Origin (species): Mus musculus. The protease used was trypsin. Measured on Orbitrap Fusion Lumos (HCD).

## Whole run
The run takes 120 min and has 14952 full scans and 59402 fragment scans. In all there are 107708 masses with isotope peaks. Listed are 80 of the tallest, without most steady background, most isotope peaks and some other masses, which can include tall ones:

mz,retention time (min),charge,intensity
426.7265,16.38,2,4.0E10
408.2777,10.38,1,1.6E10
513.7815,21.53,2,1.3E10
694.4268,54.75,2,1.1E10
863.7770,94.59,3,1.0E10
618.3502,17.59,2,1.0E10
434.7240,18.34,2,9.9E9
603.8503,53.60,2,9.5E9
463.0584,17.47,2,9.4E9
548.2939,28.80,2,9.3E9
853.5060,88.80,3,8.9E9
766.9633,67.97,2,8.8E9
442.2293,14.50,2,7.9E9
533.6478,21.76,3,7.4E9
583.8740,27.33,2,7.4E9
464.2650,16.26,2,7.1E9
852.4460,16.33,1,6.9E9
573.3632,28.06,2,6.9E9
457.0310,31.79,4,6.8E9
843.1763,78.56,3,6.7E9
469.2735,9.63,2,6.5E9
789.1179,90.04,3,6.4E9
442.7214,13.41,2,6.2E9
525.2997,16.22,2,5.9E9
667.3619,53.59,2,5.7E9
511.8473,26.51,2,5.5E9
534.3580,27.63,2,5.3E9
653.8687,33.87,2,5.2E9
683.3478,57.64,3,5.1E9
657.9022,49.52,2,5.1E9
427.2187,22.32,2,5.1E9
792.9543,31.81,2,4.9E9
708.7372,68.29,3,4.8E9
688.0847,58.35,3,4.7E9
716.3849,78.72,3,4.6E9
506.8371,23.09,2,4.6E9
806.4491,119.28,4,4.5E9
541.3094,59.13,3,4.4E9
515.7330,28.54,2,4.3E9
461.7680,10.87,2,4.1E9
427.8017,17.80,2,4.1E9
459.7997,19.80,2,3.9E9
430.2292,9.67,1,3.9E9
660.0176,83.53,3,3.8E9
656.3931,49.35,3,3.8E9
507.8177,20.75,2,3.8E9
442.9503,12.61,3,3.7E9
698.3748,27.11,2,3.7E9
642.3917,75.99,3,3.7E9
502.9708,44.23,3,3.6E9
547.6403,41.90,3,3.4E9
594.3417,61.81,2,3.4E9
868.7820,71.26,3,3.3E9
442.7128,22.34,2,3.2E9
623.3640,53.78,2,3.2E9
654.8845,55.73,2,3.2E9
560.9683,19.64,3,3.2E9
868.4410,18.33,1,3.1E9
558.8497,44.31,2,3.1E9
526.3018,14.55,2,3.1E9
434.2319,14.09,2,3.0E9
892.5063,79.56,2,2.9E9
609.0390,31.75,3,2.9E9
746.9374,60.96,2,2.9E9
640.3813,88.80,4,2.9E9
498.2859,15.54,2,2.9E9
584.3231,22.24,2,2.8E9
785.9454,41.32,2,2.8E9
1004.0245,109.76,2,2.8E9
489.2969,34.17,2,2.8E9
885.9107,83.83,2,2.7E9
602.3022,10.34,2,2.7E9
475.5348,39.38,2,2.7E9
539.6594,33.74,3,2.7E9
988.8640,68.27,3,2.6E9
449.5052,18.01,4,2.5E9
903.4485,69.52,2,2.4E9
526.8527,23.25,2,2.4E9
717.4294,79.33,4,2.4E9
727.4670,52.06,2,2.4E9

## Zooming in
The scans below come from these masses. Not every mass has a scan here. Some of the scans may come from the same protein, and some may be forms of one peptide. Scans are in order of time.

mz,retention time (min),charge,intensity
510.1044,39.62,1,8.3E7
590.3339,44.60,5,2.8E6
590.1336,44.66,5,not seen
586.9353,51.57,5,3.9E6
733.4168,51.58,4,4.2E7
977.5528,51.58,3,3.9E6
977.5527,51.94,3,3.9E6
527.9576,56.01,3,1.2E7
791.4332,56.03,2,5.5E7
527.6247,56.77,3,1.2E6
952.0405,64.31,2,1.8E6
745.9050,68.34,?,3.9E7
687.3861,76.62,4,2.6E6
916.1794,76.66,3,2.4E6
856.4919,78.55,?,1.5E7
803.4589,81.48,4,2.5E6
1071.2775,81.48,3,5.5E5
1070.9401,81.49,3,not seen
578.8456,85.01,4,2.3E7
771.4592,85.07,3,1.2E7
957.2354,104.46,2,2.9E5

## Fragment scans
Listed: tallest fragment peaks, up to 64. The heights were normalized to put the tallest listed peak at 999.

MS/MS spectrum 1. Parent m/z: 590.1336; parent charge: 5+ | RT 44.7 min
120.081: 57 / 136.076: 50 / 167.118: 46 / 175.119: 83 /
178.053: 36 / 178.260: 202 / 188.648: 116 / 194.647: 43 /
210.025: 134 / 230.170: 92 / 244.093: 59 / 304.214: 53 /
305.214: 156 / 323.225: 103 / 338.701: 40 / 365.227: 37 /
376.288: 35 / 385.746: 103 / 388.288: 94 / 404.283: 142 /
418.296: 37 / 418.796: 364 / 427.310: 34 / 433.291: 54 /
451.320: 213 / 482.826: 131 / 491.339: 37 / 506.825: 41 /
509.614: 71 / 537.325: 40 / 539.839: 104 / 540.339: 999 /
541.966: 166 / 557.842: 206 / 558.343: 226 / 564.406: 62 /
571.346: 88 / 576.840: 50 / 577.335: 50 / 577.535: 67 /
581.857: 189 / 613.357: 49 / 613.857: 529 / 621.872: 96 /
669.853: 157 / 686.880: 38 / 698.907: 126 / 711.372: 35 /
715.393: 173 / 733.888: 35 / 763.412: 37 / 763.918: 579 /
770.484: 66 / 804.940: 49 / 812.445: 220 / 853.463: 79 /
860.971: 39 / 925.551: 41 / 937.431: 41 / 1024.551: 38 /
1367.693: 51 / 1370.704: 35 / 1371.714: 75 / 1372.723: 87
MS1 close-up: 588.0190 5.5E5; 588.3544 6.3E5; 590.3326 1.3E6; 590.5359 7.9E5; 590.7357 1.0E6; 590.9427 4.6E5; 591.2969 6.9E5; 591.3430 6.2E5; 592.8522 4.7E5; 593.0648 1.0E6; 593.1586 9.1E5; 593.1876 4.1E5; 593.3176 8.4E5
Candidates, best first:
1. [+304.2071]-VK[+304.2071]QDM[+15.9949]PPPGGYGPIDYK[+304.2071]R - 0.99
Fragment annotation: 136.08 is imm. Y | 175.12 is y1 | 244.09 is internal QD | 304.21 is y2++ | 305.21 is whole tag | 376.29 is a1 | 385.75 is y3++ | 404.28 is b1 | 418.80 is b2++ | 482.83 is b3++ | 509.61 is y11+++ | 540.34 is b4++ | 541.97 is y12+++ | 576.84 is y7++ | 577.34 is p-CH4SO^5 | 577.54 is p-CH4SO^5 iso1 | 613.86 is b5++ | 686.88 is y9++ | 715.39 is y10++ | 763.92 is y11++ | 770.48 is y3 | 812.45 is y12++ | 860.97 is y13++

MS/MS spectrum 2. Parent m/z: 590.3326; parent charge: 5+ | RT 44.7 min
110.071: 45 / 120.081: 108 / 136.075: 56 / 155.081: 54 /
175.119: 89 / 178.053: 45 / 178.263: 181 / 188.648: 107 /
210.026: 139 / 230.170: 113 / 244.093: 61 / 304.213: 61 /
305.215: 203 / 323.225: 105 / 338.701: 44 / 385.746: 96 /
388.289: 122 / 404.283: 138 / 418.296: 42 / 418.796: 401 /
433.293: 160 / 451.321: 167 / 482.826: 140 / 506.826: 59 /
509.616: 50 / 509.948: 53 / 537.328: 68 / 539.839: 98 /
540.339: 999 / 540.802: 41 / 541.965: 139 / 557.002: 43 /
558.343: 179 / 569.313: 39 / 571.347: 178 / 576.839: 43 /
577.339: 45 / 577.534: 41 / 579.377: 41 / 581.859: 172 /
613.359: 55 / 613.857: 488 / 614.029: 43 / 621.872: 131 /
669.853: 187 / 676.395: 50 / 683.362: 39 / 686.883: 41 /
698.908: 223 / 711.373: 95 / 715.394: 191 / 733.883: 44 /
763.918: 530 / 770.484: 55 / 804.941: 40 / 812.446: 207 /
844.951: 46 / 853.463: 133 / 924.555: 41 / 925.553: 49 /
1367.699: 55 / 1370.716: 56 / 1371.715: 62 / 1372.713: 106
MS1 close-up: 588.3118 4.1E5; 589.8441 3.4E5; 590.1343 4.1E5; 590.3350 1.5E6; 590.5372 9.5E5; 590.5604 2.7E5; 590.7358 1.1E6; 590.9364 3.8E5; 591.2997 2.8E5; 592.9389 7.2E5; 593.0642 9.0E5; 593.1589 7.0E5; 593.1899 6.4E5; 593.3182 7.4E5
Candidates, best first:
1. [+304.2071]-VK[+304.2071]QDM[+15.9949]PPPGGYGPIDYK[+304.2071]R via the M+1 peak - 0.99
Fragment annotation: 136.08 is imm. Y | 155.08 is internal PG | 175.12 is y1 | 244.09 is internal QD | 304.21 is y2++ | 305.22 is whole tag | 385.75 is y3++ | 404.28 is b1 | 418.80 is b2++ | 482.83 is b3++ | 509.62 is y11+++ | 509.95 is y11+++ iso1 | 540.34 is b4++ | 541.97 is y12+++ | 576.84 is y7++ | 577.34 is y7++ iso1 | 613.86 is b5++ | 676.40 is internal K[+304.2071]QD | 686.88 is y9++ | 715.39 is y10++ | 763.92 is y11++ | 770.48 is y3 | 812.45 is y12++

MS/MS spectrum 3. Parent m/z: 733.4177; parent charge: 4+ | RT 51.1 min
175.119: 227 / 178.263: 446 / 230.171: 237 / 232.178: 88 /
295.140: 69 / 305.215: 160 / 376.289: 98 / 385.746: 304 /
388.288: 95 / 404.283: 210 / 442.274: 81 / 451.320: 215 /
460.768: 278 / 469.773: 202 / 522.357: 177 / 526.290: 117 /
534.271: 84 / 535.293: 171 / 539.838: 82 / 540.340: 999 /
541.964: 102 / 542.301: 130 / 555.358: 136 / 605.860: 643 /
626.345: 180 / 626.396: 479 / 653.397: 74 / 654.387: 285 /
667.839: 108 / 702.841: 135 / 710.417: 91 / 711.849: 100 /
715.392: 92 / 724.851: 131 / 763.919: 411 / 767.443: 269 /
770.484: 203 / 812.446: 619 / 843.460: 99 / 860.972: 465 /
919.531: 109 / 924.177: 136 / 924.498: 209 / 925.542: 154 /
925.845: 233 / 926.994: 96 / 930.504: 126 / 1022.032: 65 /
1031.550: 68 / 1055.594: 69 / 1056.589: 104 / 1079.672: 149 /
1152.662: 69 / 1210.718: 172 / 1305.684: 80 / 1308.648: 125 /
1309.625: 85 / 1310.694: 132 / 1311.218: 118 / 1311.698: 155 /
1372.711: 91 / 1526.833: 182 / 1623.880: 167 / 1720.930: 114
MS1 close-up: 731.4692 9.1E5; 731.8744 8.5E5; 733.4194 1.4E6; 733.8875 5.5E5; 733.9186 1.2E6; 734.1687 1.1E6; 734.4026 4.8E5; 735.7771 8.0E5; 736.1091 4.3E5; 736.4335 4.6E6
Compared with scan 1, this peptide measures about 15.99 Da lighter. The peaks in common include that scan's y1, y3, y3++, y10++, y11++, y12++, y12+++ and y13++. Moved by the same mass, divided by the ion's charge: scan 1's b5++ to 605.86.
Candidates, best first:
1. [+304.2071]-VK[+304.2071]QDMPPPGGYGPIDYK[+304.2071]R - 0.99
Fragment annotation: 175.12 is y1 | 305.22 is whole tag | 376.29 is a1 | 385.75 is y3++ | 404.28 is b1 | 540.34 is b4++ | 541.96 is y12+++ | 542.30 is y12+++ iso1 | 605.86 is b5++ | 654.39 is b6++ | 715.39 is y10++ | 763.92 is y11++ | 770.48 is y3 | 812.45 is y12++ | 860.97 is y13++ | 1079.67 is b4 | 1152.66 is y7 | 1210.72 is b5 | 1526.83 is y11 | 1623.88 is y12 | 1720.93 is y13

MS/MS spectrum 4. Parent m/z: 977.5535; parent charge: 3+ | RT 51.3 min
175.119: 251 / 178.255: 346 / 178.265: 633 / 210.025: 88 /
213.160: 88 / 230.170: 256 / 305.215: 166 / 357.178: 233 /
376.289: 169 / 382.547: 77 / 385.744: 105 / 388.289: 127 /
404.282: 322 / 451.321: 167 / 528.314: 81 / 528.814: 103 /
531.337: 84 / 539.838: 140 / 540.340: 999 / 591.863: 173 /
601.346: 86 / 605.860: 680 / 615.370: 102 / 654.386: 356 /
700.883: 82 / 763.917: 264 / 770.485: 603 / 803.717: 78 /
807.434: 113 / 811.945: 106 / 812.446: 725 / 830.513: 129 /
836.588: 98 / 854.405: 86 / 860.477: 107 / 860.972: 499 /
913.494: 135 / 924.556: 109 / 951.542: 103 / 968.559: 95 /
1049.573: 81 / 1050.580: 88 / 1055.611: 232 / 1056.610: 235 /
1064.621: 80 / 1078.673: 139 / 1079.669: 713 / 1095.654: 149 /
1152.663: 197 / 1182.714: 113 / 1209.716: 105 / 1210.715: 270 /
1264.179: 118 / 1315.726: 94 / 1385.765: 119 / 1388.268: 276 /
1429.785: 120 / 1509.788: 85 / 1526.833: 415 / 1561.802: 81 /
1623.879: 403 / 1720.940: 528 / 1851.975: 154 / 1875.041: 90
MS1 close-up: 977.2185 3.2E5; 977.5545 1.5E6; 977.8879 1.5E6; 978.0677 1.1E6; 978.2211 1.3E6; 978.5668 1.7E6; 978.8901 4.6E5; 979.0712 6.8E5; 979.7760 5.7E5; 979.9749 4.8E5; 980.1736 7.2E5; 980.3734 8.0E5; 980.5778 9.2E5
Same neutral mass as scan 3, at another charge and at about the same time. Shared peaks include that scan's y3++, y7, y11, y11++, y12, y12++, y13 and y13++.
Candidates, best first:
1. [+304.2071]-VK[+304.2071]QDMPPPGGYGPIDYK[+304.2071]R - 0.99
Fragment annotation: 175.12 is y1 | 305.22 is whole tag | 376.29 is a1 | 385.74 is y3++ | 404.28 is b1 | 531.34 is b4-H2O++ | 540.34 is b4++ | 605.86 is b5++ | 654.39 is b6++ | 763.92 is y11++ | 770.49 is y3 | 807.43 is internal K[+304.2071]QDM | 812.45 is y12++ | 836.59 is b2 | 860.97 is y13++ | 1079.67 is b4 | 1095.65 is y6 | 1152.66 is y7 | 1182.71 is a5 | 1210.72 is b5 | 1264.18 is y17++ | 1315.73 is y8 | 1429.79 is y10 | 1509.79 is y11-NH3 | 1526.83 is y11 | 1623.88 is y12 | 1720.94 is y13 | 1851.98 is y14

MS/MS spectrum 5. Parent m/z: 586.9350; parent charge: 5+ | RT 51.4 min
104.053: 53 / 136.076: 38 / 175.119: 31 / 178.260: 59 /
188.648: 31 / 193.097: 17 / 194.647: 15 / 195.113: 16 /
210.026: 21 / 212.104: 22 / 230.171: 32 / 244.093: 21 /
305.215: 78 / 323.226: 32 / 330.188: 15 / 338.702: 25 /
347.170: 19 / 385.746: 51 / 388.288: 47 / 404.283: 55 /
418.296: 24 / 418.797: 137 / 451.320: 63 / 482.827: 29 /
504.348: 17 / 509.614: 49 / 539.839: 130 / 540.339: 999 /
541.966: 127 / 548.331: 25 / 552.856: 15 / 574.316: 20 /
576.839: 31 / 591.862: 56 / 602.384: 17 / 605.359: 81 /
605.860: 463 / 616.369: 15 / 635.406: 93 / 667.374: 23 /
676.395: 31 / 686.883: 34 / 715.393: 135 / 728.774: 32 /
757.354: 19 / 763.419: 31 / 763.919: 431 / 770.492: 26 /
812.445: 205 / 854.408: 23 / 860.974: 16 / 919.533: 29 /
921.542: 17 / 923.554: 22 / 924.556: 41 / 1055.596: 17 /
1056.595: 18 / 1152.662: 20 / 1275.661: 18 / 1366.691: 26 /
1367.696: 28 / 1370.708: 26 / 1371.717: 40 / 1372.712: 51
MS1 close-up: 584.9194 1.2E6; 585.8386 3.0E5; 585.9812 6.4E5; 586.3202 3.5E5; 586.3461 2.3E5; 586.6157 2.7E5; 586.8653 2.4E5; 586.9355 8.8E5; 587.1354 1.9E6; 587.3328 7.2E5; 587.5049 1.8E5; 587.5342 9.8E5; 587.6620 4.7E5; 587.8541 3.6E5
Same neutral mass as scan 4, in a different charge state and at about the same time. The peaks in common include that scan's b5++, y1, y3, y3++, y7, y11++, y12++ and y13++.
Candidates, best first:
1. [+304.2071]-VK[+304.2071]QDMPPPGGYGPIDYK[+304.2071]R - 0.99
Fragment annotation: 104.05 is imm. M | 136.08 is imm. Y | 175.12 is y1 | 195.11 is internal PP | 212.10 is internal PGG | 244.09 is internal QD | 305.22 is whole tag | 385.75 is y3++ | 404.28 is b1 | 418.80 is b2++ | 482.83 is b3++ | 509.61 is y11+++ | 540.34 is b4++ | 541.97 is y12+++ | 548.33 is y6++ | 574.32 is y13+++ | 576.84 is y7++ | 605.86 is b5++ | 676.40 is internal K[+304.2071]QD | 686.88 is y9++ | 715.39 is y10++ | 763.92 is y11++ | 770.49 is y3 | 812.45 is y12++ | 860.97 is y13++ | 921.54 is internal PIDYK[+304.2071] | 1152.66 is y7

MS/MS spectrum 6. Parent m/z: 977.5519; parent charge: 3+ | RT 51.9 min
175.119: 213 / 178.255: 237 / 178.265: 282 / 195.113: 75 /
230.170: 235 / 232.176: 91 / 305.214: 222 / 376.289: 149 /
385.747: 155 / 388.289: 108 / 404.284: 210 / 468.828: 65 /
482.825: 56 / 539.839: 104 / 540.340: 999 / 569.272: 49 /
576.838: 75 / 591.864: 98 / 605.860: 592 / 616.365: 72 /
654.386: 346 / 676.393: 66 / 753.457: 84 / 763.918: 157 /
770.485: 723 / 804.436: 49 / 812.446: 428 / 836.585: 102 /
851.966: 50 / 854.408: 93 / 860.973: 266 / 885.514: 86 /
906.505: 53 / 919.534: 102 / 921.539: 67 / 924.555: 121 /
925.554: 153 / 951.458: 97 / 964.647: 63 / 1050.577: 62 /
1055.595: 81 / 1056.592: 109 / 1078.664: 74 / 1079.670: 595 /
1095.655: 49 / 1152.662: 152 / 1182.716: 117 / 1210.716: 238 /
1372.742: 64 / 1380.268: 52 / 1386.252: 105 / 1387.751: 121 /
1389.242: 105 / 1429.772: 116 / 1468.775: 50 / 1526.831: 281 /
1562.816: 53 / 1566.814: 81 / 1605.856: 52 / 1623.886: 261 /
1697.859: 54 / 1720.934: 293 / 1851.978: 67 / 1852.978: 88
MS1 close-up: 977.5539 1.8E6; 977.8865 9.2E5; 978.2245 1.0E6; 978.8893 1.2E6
Same neutral mass as scan 5, in a different charge state and at about the same time. Recurring here: scan 5's y1, y3, y3++, y7, y7++, y11++, y12++ and y13++.
Candidates, best first:
1. [+304.2071]-VK[+304.2071]QDMPPPGGYGPIDYK[+304.2071]R - 0.99
Fragment annotation: 175.12 is y1 | 195.11 is internal PP | 305.21 is whole tag | 376.29 is a1 | 385.75 is y3++ | 404.28 is b1 | 482.83 is b3++ | 540.34 is b4++ | 569.27 is internal PPPGGY | 576.84 is y7++ | 605.86 is b5++ | 654.39 is b6++ | 676.39 is internal K[+304.2071]QD | 753.46 is y3-NH3 | 763.92 is y11++ | 770.49 is y3 | 812.45 is y12++ | 836.59 is b2 | 851.97 is y13-H2O++ | 860.97 is y13++ | 885.51 is y4 | 921.54 is internal PIDYK[+304.2071] | 964.65 is b3 | 1079.67 is b4 | 1095.66 is y6 | 1152.66 is y7 | 1182.72 is a5 | 1210.72 is b5 | 1429.77 is y10 | 1526.83 is y11 | 1623.89 is y12 | 1720.93 is y13 | 1851.98 is y14 | 1852.98 is y14 iso1

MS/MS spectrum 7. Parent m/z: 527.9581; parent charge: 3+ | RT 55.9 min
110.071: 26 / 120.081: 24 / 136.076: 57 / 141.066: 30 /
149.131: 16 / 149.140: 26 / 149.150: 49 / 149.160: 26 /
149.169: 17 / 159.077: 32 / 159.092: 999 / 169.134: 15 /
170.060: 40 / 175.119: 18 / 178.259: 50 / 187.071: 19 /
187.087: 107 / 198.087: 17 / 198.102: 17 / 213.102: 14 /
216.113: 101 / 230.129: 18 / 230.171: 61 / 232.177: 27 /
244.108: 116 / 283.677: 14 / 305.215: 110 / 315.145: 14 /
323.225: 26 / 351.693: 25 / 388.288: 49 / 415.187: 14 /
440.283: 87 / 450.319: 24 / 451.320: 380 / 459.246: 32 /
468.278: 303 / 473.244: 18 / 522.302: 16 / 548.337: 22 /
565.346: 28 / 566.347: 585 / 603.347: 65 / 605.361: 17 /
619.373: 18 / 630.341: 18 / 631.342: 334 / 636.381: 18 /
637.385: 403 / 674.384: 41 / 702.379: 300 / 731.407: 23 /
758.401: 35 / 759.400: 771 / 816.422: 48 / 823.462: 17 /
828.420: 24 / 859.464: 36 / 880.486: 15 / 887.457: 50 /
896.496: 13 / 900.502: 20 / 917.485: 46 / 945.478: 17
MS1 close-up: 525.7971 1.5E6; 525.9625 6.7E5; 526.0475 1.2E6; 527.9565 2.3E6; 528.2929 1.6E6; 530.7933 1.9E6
Candidates, best first:
1. [+304.2071]-YYAGWADK[+304.2071] - 0.99
Fragment annotation: 136.08 is imm. Y | 159.08 is internal AD-CO | 159.09 is imm. W | 187.07 is internal AD | 216.11 is internal GW-CO | 244.11 is internal GW | 283.68 is y2++ | 305.22 is whole tag | 315.15 is internal AGW | 440.28 is a1 | 451.32 is y1 | 468.28 is b1 | 548.34 is y2-H2O | 566.35 is y2 | 603.35 is a2 | 619.37 is y3-H2O | 631.34 is b2 | 637.39 is y3 | 674.38 is a3 | 702.38 is b3 | 731.41 is a4 | 759.40 is b4 | 823.46 is y4 | 880.49 is y5 | 917.49 is a5 | 945.48 is b5

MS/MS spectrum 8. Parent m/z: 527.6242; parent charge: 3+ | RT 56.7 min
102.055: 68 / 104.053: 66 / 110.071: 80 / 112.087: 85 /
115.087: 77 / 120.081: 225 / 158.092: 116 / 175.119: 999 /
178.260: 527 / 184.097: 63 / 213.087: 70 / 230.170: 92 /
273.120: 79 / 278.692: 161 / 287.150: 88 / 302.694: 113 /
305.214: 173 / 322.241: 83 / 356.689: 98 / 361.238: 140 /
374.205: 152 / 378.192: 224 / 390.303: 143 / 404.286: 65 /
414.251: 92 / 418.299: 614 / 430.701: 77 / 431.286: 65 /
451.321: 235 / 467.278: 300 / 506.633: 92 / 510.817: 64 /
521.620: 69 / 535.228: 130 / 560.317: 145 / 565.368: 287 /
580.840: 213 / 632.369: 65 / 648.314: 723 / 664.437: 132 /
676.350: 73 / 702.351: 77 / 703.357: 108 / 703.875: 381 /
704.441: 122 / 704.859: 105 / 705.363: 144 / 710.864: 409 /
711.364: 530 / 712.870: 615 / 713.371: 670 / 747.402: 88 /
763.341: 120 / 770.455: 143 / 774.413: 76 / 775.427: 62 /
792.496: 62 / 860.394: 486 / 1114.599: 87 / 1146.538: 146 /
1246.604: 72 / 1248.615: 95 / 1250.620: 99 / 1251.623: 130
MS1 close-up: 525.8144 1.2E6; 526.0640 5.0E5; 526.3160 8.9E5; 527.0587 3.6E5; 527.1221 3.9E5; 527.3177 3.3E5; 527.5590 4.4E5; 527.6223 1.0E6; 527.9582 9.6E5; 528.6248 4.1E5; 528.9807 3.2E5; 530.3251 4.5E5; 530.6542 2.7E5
Candidates, best first:
1. [+304.2071]-LFRPDLNMDR - 0.99
Fragment annotation: 104.05 is imm. M | 112.09 is imm. R-NH3 | 120.08 is imm. F | 158.09 is y1-NH3 | 175.12 is y1 | 213.09 is internal PD | 273.12 is y2-NH3 | 305.21 is whole tag | 361.24 is b3++ | 390.30 is a1 | 418.30 is b1 | 430.70 is y7++ | 467.28 is b5++ | 521.62 is p-H2O+++ | 535.23 is y4 | 565.37 is b2 | 580.84 is b7++ | 648.31 is y5 | 703.88 is b9++ | 704.44 is b3-NH3 | 763.34 is y6 | 860.39 is y7 | 1146.54 is y9-NH3

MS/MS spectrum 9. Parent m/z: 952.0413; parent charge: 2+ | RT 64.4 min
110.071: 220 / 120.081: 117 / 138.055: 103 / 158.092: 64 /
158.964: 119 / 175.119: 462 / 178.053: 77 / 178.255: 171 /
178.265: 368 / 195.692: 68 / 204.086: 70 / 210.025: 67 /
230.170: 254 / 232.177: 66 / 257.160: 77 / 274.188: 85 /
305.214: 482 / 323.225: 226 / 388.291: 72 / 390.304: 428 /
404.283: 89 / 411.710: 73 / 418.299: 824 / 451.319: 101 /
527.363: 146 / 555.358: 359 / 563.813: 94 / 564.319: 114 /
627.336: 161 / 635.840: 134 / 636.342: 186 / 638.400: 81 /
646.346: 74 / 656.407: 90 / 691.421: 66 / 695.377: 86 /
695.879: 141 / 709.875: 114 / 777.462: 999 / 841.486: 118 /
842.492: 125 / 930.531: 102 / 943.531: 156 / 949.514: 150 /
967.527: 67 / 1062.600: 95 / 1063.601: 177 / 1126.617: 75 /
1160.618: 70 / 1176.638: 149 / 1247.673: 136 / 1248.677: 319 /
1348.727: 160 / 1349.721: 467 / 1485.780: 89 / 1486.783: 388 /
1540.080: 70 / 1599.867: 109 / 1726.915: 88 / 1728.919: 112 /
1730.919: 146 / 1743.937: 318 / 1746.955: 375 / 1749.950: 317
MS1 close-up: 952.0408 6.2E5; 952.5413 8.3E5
Candidates, best first:
1. [+304.2071]-LHTANLGDSGFLVVR - 0.99
Fragment annotation: 110.07 is imm. H | 120.08 is imm. F | 158.09 is y1-NH3 | 175.12 is y1 | 257.16 is y2-NH3 | 274.19 is y2 | 305.21 is whole tag | 390.30 is a1 | 418.30 is b1 | 527.36 is a2 | 555.36 is b2 | 563.81 is b8++ | 564.32 is b8++ iso1 | 635.84 is b10++ | 636.34 is b10++ iso1 | 638.40 is b3-H2O | 656.41 is b3 | 777.46 is y7 | 841.49 is b5 | 842.49 is b5 iso1 | 943.53 is p-NH3++ | 949.51 is y9 | 1062.60 is y10 | 1126.62 is b8 | 1176.64 is y11 | 1247.67 is y12 | 1348.73 is y13 | 1485.78 is y14

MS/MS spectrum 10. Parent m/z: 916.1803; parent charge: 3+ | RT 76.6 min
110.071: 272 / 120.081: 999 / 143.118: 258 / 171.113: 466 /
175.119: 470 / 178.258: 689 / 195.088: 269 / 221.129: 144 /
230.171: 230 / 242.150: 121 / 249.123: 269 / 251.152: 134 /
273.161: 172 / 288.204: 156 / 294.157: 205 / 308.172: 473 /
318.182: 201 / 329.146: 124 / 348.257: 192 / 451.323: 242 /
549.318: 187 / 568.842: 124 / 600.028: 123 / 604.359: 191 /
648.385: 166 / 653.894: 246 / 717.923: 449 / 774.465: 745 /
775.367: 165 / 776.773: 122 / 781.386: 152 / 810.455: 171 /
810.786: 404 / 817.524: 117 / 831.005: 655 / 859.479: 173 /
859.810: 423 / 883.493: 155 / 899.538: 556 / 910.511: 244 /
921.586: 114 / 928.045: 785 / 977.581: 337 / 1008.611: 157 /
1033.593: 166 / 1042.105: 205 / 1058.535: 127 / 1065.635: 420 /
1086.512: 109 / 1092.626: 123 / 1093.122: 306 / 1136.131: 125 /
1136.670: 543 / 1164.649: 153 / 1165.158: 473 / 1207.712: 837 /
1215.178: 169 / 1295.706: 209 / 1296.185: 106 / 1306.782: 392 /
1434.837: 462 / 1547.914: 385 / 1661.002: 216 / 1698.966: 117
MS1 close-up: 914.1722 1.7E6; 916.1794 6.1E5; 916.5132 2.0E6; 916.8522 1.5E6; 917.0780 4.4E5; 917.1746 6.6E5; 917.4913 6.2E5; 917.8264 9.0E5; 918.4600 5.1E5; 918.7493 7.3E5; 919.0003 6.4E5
Candidates, best first:
1. VAFTGSTEVGHLIQVAAGSSNLK[+304.2071]R - 0.99
Fragment annotation: 110.07 is imm. H | 120.08 is imm. F | 143.12 is a2 | 171.11 is b2 | 175.12 is y1 | 195.09 is internal GH | 221.13 is internal FT-CO | 242.15 is internal IQ | 249.12 is internal FT | 251.15 is internal HL | 294.16 is internal VGH | 308.17 is internal GHL | 318.18 is b3 | 568.84 is y8++ | 604.36 is y9++ | 653.89 is y10++ | 717.92 is y11++ | 774.47 is y12++ | 775.37 is b8-H2O | 810.46 is y21+++ | 810.79 is y21+++ iso1 | 817.52 is y4-NH3 | 831.01 is y13++ | 859.48 is y22+++ | 859.81 is y22+++ iso1 | 899.54 is y14++ | 910.51 is p-NH3+++ | 921.59 is y5 | 928.05 is y15++ | 977.58 is y16++ | 1008.61 is y6 | 1033.59 is y17-NH3++ | 1042.11 is y17++ | 1058.54 is a11 | 1065.64 is y7 | 1086.51 is b11 | 1092.63 is y18++ | 1093.12 is y18++ iso1 | 1136.13 is y19++ | 1136.67 is y8 | 1164.65 is y20++ | 1207.71 is y9 | 1215.18 is y21++ | 1306.78 is y10 | 1434.84 is y11 | 1547.91 is y12 | 1661.00 is y13

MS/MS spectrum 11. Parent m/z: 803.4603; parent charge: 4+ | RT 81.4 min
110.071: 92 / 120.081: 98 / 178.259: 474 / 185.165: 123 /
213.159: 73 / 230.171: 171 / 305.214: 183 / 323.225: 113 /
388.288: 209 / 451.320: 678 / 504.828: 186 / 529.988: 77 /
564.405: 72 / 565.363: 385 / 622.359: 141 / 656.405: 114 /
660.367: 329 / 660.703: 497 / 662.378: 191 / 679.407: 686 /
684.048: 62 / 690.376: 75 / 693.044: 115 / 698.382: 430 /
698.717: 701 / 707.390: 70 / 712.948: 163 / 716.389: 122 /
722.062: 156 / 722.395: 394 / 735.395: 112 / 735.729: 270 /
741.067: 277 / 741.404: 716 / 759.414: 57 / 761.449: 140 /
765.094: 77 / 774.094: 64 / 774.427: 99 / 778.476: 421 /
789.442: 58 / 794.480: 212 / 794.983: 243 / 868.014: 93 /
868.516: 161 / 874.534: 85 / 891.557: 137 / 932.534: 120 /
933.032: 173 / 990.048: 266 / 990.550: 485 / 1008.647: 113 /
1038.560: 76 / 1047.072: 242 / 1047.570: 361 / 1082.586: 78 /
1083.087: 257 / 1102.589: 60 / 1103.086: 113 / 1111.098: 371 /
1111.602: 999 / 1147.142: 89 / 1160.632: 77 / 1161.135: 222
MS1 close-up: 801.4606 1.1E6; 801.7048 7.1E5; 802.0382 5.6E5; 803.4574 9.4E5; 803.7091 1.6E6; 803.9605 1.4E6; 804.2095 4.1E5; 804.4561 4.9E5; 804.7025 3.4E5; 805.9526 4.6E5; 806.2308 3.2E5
Candidates, best first:
1. [+304.2071]-RK[+304.2071]DGVFLYFEDNAGVIVNNK[+304.2071] - 0.99
Fragment annotation: 120.08 is imm. F | 185.17 is internal VI-CO | 213.16 is internal VI | 305.21 is whole tag | 451.32 is y1 | 504.83 is b3++ | 529.99 is b8+++ | 565.36 is y2 | 656.41 is b6++ | 660.37 is b11+++ | 660.70 is b11+++ iso1 | 662.38 is y3-NH3 | 679.41 is y3 | 698.38 is b12+++ | 698.72 is b12+++ iso1 | 712.95 is b7++ | 722.06 is b13+++ | 722.40 is b13+++ iso1 | 741.07 is b14+++ | 741.40 is b14+++ iso1 | 761.45 is y4-NH3 | 774.09 is b15+++ | 774.43 is b15+++ iso1 | 778.48 is y4 | 794.48 is b8++ | 794.98 is b8++ iso1 | 868.01 is b9++ | 868.52 is b9++ iso1 | 874.53 is y5-NH3 | 891.56 is y5 | 932.53 is b10++ | 933.03 is b10++ iso1 | 990.05 is b11++ | 990.55 is b11++ iso1 | 1008.65 is b3 | 1038.56 is b12-NH3++ | 1047.07 is b12++ | 1047.57 is b12++ iso1 | 1082.59 is b13++ | 1102.59 is b14-NH3++ | 1103.09 is b14-NH3++ iso1 | 1111.10 is b14++ | 1160.63 is b15++

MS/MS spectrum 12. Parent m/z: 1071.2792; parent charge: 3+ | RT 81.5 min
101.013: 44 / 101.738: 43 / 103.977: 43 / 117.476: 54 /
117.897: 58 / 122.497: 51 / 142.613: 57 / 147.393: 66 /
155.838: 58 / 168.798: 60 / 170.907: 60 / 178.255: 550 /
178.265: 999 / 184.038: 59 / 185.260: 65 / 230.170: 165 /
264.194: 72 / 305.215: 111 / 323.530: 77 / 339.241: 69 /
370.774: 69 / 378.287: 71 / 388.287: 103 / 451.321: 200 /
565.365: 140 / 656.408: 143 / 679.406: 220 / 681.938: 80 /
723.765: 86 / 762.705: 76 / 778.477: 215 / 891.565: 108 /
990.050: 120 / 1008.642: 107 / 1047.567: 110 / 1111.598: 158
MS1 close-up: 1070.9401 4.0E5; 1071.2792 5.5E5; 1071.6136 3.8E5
Candidates, best first:
1. [+304.2071]-RK[+304.2071]DGVFLYFEDNAGVIVNNK[+304.2071] via the M+1 peak - 0.45
2. [+304.2071]-RK[+304.2071]DGVFLYFEDN[+0.9840]AGVIVNNK[+304.2071] - 0.45
A deamidated peptide is hard to tell from a heavier isotope of the unmodified one.
Fragment annotation under the best match: 305.22 is whole tag | 451.32 is y1 | 565.37 is y2 | 656.41 is b6++ | 679.41 is y3 | 778.48 is y4 | 891.57 is y5 | 990.05 is b11++ | 1008.64 is b3

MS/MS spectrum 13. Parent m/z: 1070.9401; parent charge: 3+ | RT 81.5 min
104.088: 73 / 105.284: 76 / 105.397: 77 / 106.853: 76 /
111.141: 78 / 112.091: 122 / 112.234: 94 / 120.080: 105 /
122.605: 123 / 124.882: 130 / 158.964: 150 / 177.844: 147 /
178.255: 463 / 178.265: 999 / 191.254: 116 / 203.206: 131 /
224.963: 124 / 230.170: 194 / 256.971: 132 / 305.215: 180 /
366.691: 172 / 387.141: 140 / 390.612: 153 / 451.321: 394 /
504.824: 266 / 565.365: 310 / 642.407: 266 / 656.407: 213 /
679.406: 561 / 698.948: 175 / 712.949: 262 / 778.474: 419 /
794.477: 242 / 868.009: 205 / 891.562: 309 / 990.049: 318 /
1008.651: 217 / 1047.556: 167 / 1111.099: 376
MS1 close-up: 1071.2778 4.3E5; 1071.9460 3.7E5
Same neutral mass as scan 11, in a different charge state and at about the same time. Shared peaks include that scan's b9++, b11++, b14++, y1, y2, y3, y4 and y5.
Candidates, best first:
1. [+304.2071]-RK[+304.2071]DGVFLYFEDNAGVIVNNK[+304.2071] - 0.99
Fragment annotation: 120.08 is imm. F | 305.22 is whole tag | 451.32 is y1 | 504.82 is b3++ | 565.37 is y2 | 656.41 is b6++ | 679.41 is y3 | 712.95 is b7++ | 778.47 is y4 | 794.48 is b8++ | 868.01 is b9++ | 891.56 is y5 | 990.05 is b11++ | 1008.65 is b3 | 1111.10 is b14++

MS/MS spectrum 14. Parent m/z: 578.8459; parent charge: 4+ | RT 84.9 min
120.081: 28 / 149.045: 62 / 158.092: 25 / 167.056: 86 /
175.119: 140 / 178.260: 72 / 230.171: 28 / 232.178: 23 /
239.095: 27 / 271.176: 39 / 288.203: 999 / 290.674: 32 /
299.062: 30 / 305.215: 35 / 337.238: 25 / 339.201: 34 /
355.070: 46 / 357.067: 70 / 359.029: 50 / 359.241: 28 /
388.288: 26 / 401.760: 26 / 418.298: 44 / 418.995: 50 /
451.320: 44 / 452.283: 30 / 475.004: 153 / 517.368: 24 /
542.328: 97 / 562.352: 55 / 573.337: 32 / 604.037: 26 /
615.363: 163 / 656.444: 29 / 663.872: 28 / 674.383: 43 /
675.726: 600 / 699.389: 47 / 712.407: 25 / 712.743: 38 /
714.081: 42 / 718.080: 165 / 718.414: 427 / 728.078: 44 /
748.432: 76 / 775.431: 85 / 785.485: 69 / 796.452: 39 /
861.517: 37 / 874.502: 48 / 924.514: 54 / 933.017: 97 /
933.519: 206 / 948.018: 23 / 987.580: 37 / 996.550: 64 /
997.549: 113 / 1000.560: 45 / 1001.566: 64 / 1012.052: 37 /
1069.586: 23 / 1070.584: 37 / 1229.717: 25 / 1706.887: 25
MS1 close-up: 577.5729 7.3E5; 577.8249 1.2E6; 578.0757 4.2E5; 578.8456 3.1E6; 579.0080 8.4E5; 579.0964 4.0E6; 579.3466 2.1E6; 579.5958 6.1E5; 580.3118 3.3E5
Candidates, best first:
1. [+304.2071]-LVREIAQDFK[+304.2071]TDLR - 0.99
Fragment annotation: 120.08 is imm. F | 158.09 is y1-NH3 | 175.12 is y1 | 271.18 is y2-NH3 | 288.20 is y2 | 305.22 is whole tag | 337.24 is b3++ | 401.76 is b4++ | 418.30 is b1 | 517.37 is b2 | 542.33 is y6++ | 615.36 is b8++ | 656.44 is b3-NH3 | 663.87 is y8++ | 675.73 is b12+++ | 699.39 is y9++ | 785.49 is b4-NH3 | 796.45 is internal DFK[+304.2071]T | 1229.72 is b8
Looks chimeric with: [+304.2071]-FQPALVTTVDALR (3+), giving 359.24 is y3 | 573.34 is y5 | 674.38 is y6 | 748.43 is b4 | 775.43 is y7 | 861.52 is b5 | 874.50 is y8 | 987.58 is y9

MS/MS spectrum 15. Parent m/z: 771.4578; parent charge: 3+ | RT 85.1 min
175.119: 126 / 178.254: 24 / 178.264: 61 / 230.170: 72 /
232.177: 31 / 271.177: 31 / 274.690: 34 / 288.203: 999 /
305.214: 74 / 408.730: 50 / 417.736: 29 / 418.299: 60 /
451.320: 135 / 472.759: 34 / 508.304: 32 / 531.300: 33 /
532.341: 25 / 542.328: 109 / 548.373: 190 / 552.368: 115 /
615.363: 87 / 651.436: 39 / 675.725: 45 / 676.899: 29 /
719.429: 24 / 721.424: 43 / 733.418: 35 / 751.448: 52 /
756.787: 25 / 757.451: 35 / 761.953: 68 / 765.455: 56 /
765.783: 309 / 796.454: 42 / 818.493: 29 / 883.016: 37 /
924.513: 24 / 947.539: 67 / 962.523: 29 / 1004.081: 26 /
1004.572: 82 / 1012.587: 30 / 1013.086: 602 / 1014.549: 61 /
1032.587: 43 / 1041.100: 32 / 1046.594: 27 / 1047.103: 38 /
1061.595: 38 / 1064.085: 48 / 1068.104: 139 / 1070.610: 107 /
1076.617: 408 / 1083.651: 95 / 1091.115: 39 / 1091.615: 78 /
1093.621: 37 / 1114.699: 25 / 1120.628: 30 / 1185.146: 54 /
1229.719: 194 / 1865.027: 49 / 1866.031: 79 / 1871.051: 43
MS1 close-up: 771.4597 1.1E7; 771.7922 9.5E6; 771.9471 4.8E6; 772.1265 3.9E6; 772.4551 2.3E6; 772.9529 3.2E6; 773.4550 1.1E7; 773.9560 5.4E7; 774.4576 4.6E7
The same neutral mass as scan 14, at another charge and at about the same time. Recurring here: scan 14's b1, b8, b8++, y1, y2 and y6++.
Candidates, best first:
1. [+304.2071]-LVREIAQDFK[+304.2071]TDLR - 0.90
Fragment annotation: 175.12 is y1 | 271.18 is y2-NH3 | 288.20 is y2 | 305.21 is whole tag | 418.30 is b1 | 542.33 is y6++ | 615.36 is b8++ | 765.46 is p-H2O+++ | 765.78 is p-NH3+++ | 796.45 is internal DFK[+304.2071]T | 1004.08 is b12-H2O++ | 1004.57 is b12-NH3++ | 1013.09 is b12++ | 1083.65 is y6 | 1114.70 is b7 | 1229.72 is b8

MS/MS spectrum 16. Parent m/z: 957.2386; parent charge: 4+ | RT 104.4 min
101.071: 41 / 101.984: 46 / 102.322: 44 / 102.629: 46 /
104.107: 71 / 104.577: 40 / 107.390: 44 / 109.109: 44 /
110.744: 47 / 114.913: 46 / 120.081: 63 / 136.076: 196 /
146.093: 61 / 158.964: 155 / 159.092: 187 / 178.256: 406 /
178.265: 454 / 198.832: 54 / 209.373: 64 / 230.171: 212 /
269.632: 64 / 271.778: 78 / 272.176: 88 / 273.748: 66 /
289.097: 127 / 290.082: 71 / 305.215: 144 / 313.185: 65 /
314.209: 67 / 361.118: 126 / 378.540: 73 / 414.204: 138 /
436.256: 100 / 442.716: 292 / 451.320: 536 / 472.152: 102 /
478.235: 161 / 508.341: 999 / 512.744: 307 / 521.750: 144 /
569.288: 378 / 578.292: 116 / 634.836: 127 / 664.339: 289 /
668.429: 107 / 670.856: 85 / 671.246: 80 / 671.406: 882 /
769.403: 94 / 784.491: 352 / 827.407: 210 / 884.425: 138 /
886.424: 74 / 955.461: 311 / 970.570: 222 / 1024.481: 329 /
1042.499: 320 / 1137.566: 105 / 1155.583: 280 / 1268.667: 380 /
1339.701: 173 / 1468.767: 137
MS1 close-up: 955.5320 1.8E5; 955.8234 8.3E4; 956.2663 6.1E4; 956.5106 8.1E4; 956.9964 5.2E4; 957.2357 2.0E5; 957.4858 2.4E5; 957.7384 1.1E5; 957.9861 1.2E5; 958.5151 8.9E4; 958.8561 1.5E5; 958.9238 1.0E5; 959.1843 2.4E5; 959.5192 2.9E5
Candidates, best first:
1. [+304.2071]-MGGNYGASLLAQC[+57.0215]EAVENGC[+57.0215]QQVLWLYGK[+304.2071] via the M+1 peak - 0.80
2. [+304.2071]-MGGNYGASLLAQC[+57.0215]EAVEN[+0.9840]GC[+57.0215]QQVLWLYGK[+304.2071] - 0.15
A deamidated peptide is hard to tell from a heavier isotope of the unmodified one.
Fragment annotation under the best match: 101.07 is imm. Q | 136.08 is imm. Y | 159.09 is imm. W | 289.10 is internal QC[+57.0215] | 290.08 is internal C[+57.0215]E | 305.22 is whole tag | 313.19 is internal LAQ | 314.21 is internal SLL | 361.12 is internal C[+57.0215]EA | 436.26 is b1 | 451.32 is y1 | 508.34 is y2 | 664.34 is b4 | 671.41 is y3 | 784.49 is y4 | 827.41 is b5 | 884.43 is b6 | 955.46 is b7 | 970.57 is y5 | 1024.48 is b8-H2O | 1042.50 is b8 | 1137.57 is b9-H2O | 1155.58 is b9 | 1268.67 is b10 | 1339.70 is b11

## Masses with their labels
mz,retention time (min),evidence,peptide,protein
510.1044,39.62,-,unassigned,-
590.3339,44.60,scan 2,[+304.2071]-VK[+304.2071]QDM[+15.9949]PPPGGYGPIDYK[+304.2071]R via the M+1 peak,Ndufa13
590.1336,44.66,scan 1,[+304.2071]-VK[+304.2071]QDM[+15.9949]PPPGGYGPIDYK[+304.2071]R,Ndufa13
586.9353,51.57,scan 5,[+304.2071]-VK[+304.2071]QDMPPPGGYGPIDYK[+304.2071]R,Ndufa13
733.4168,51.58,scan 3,[+304.2071]-VK[+304.2071]QDMPPPGGYGPIDYK[+304.2071]R,Ndufa13
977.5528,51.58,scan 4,[+304.2071]-VK[+304.2071]QDMPPPGGYGPIDYK[+304.2071]R,Ndufa13
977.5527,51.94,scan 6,[+304.2071]-VK[+304.2071]QDMPPPGGYGPIDYK[+304.2071]R,Ndufa13
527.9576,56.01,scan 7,[+304.2071]-YYAGWADK[+304.2071],Aldh2 (or a close relative)
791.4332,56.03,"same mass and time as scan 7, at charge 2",[+304.2071]-YYAGWADK[+304.2071],Aldh2 (or a close relative)
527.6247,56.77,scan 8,[+304.2071]-LFRPDLNMDR,Bcat1
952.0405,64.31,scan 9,[+304.2071]-LHTANLGDSGFLVVR,Pptc7
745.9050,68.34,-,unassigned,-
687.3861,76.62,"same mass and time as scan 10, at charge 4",VAFTGSTEVGHLIQVAAGSSNLK[+304.2071]R,Aldh2
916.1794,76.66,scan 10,VAFTGSTEVGHLIQVAAGSSNLK[+304.2071]R,Aldh2
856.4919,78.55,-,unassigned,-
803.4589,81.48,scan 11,[+304.2071]-RK[+304.2071]DGVFLYFEDNAGVIVNNK[+304.2071],Rpl23
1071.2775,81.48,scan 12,[+304.2071]-RK[+304.2071]DGVFLYFEDNAGVIVNNK[+304.2071] via the M+1 peak (uncertain),Rpl23
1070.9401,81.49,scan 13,[+304.2071]-RK[+304.2071]DGVFLYFEDNAGVIVNNK[+304.2071],Rpl23
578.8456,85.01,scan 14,[+304.2071]-LVREIAQDFK[+304.2071]TDLR,H3-3a (or a close relative)
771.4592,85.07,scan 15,[+304.2071]-LVREIAQDFK[+304.2071]TDLR,H3-3a (or a close relative)
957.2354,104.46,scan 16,[+304.2071]-MGGNYGASLLAQC[+57.0215]EAVENGC[+57.0215]QQVLWLYGK[+304.2071] via the M+1 peak (uncertain),Bcat1

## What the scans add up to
- Scans 7 and 10: 2 peptides of Aldehyde dehydrogenase, mitochondrial (Aldh2, P47738). These scans cover residues 150-157 and 260-283 of its 519 residues. 1 of the peptides could also come from a close relative.
- Scans 8 and 16: 2 peptides of Branched-chain-amino-acid aminotransferase, cytosolic (Bcat1, P24288). These scans cover residues 110-119 and 223-251 of its 386 residues.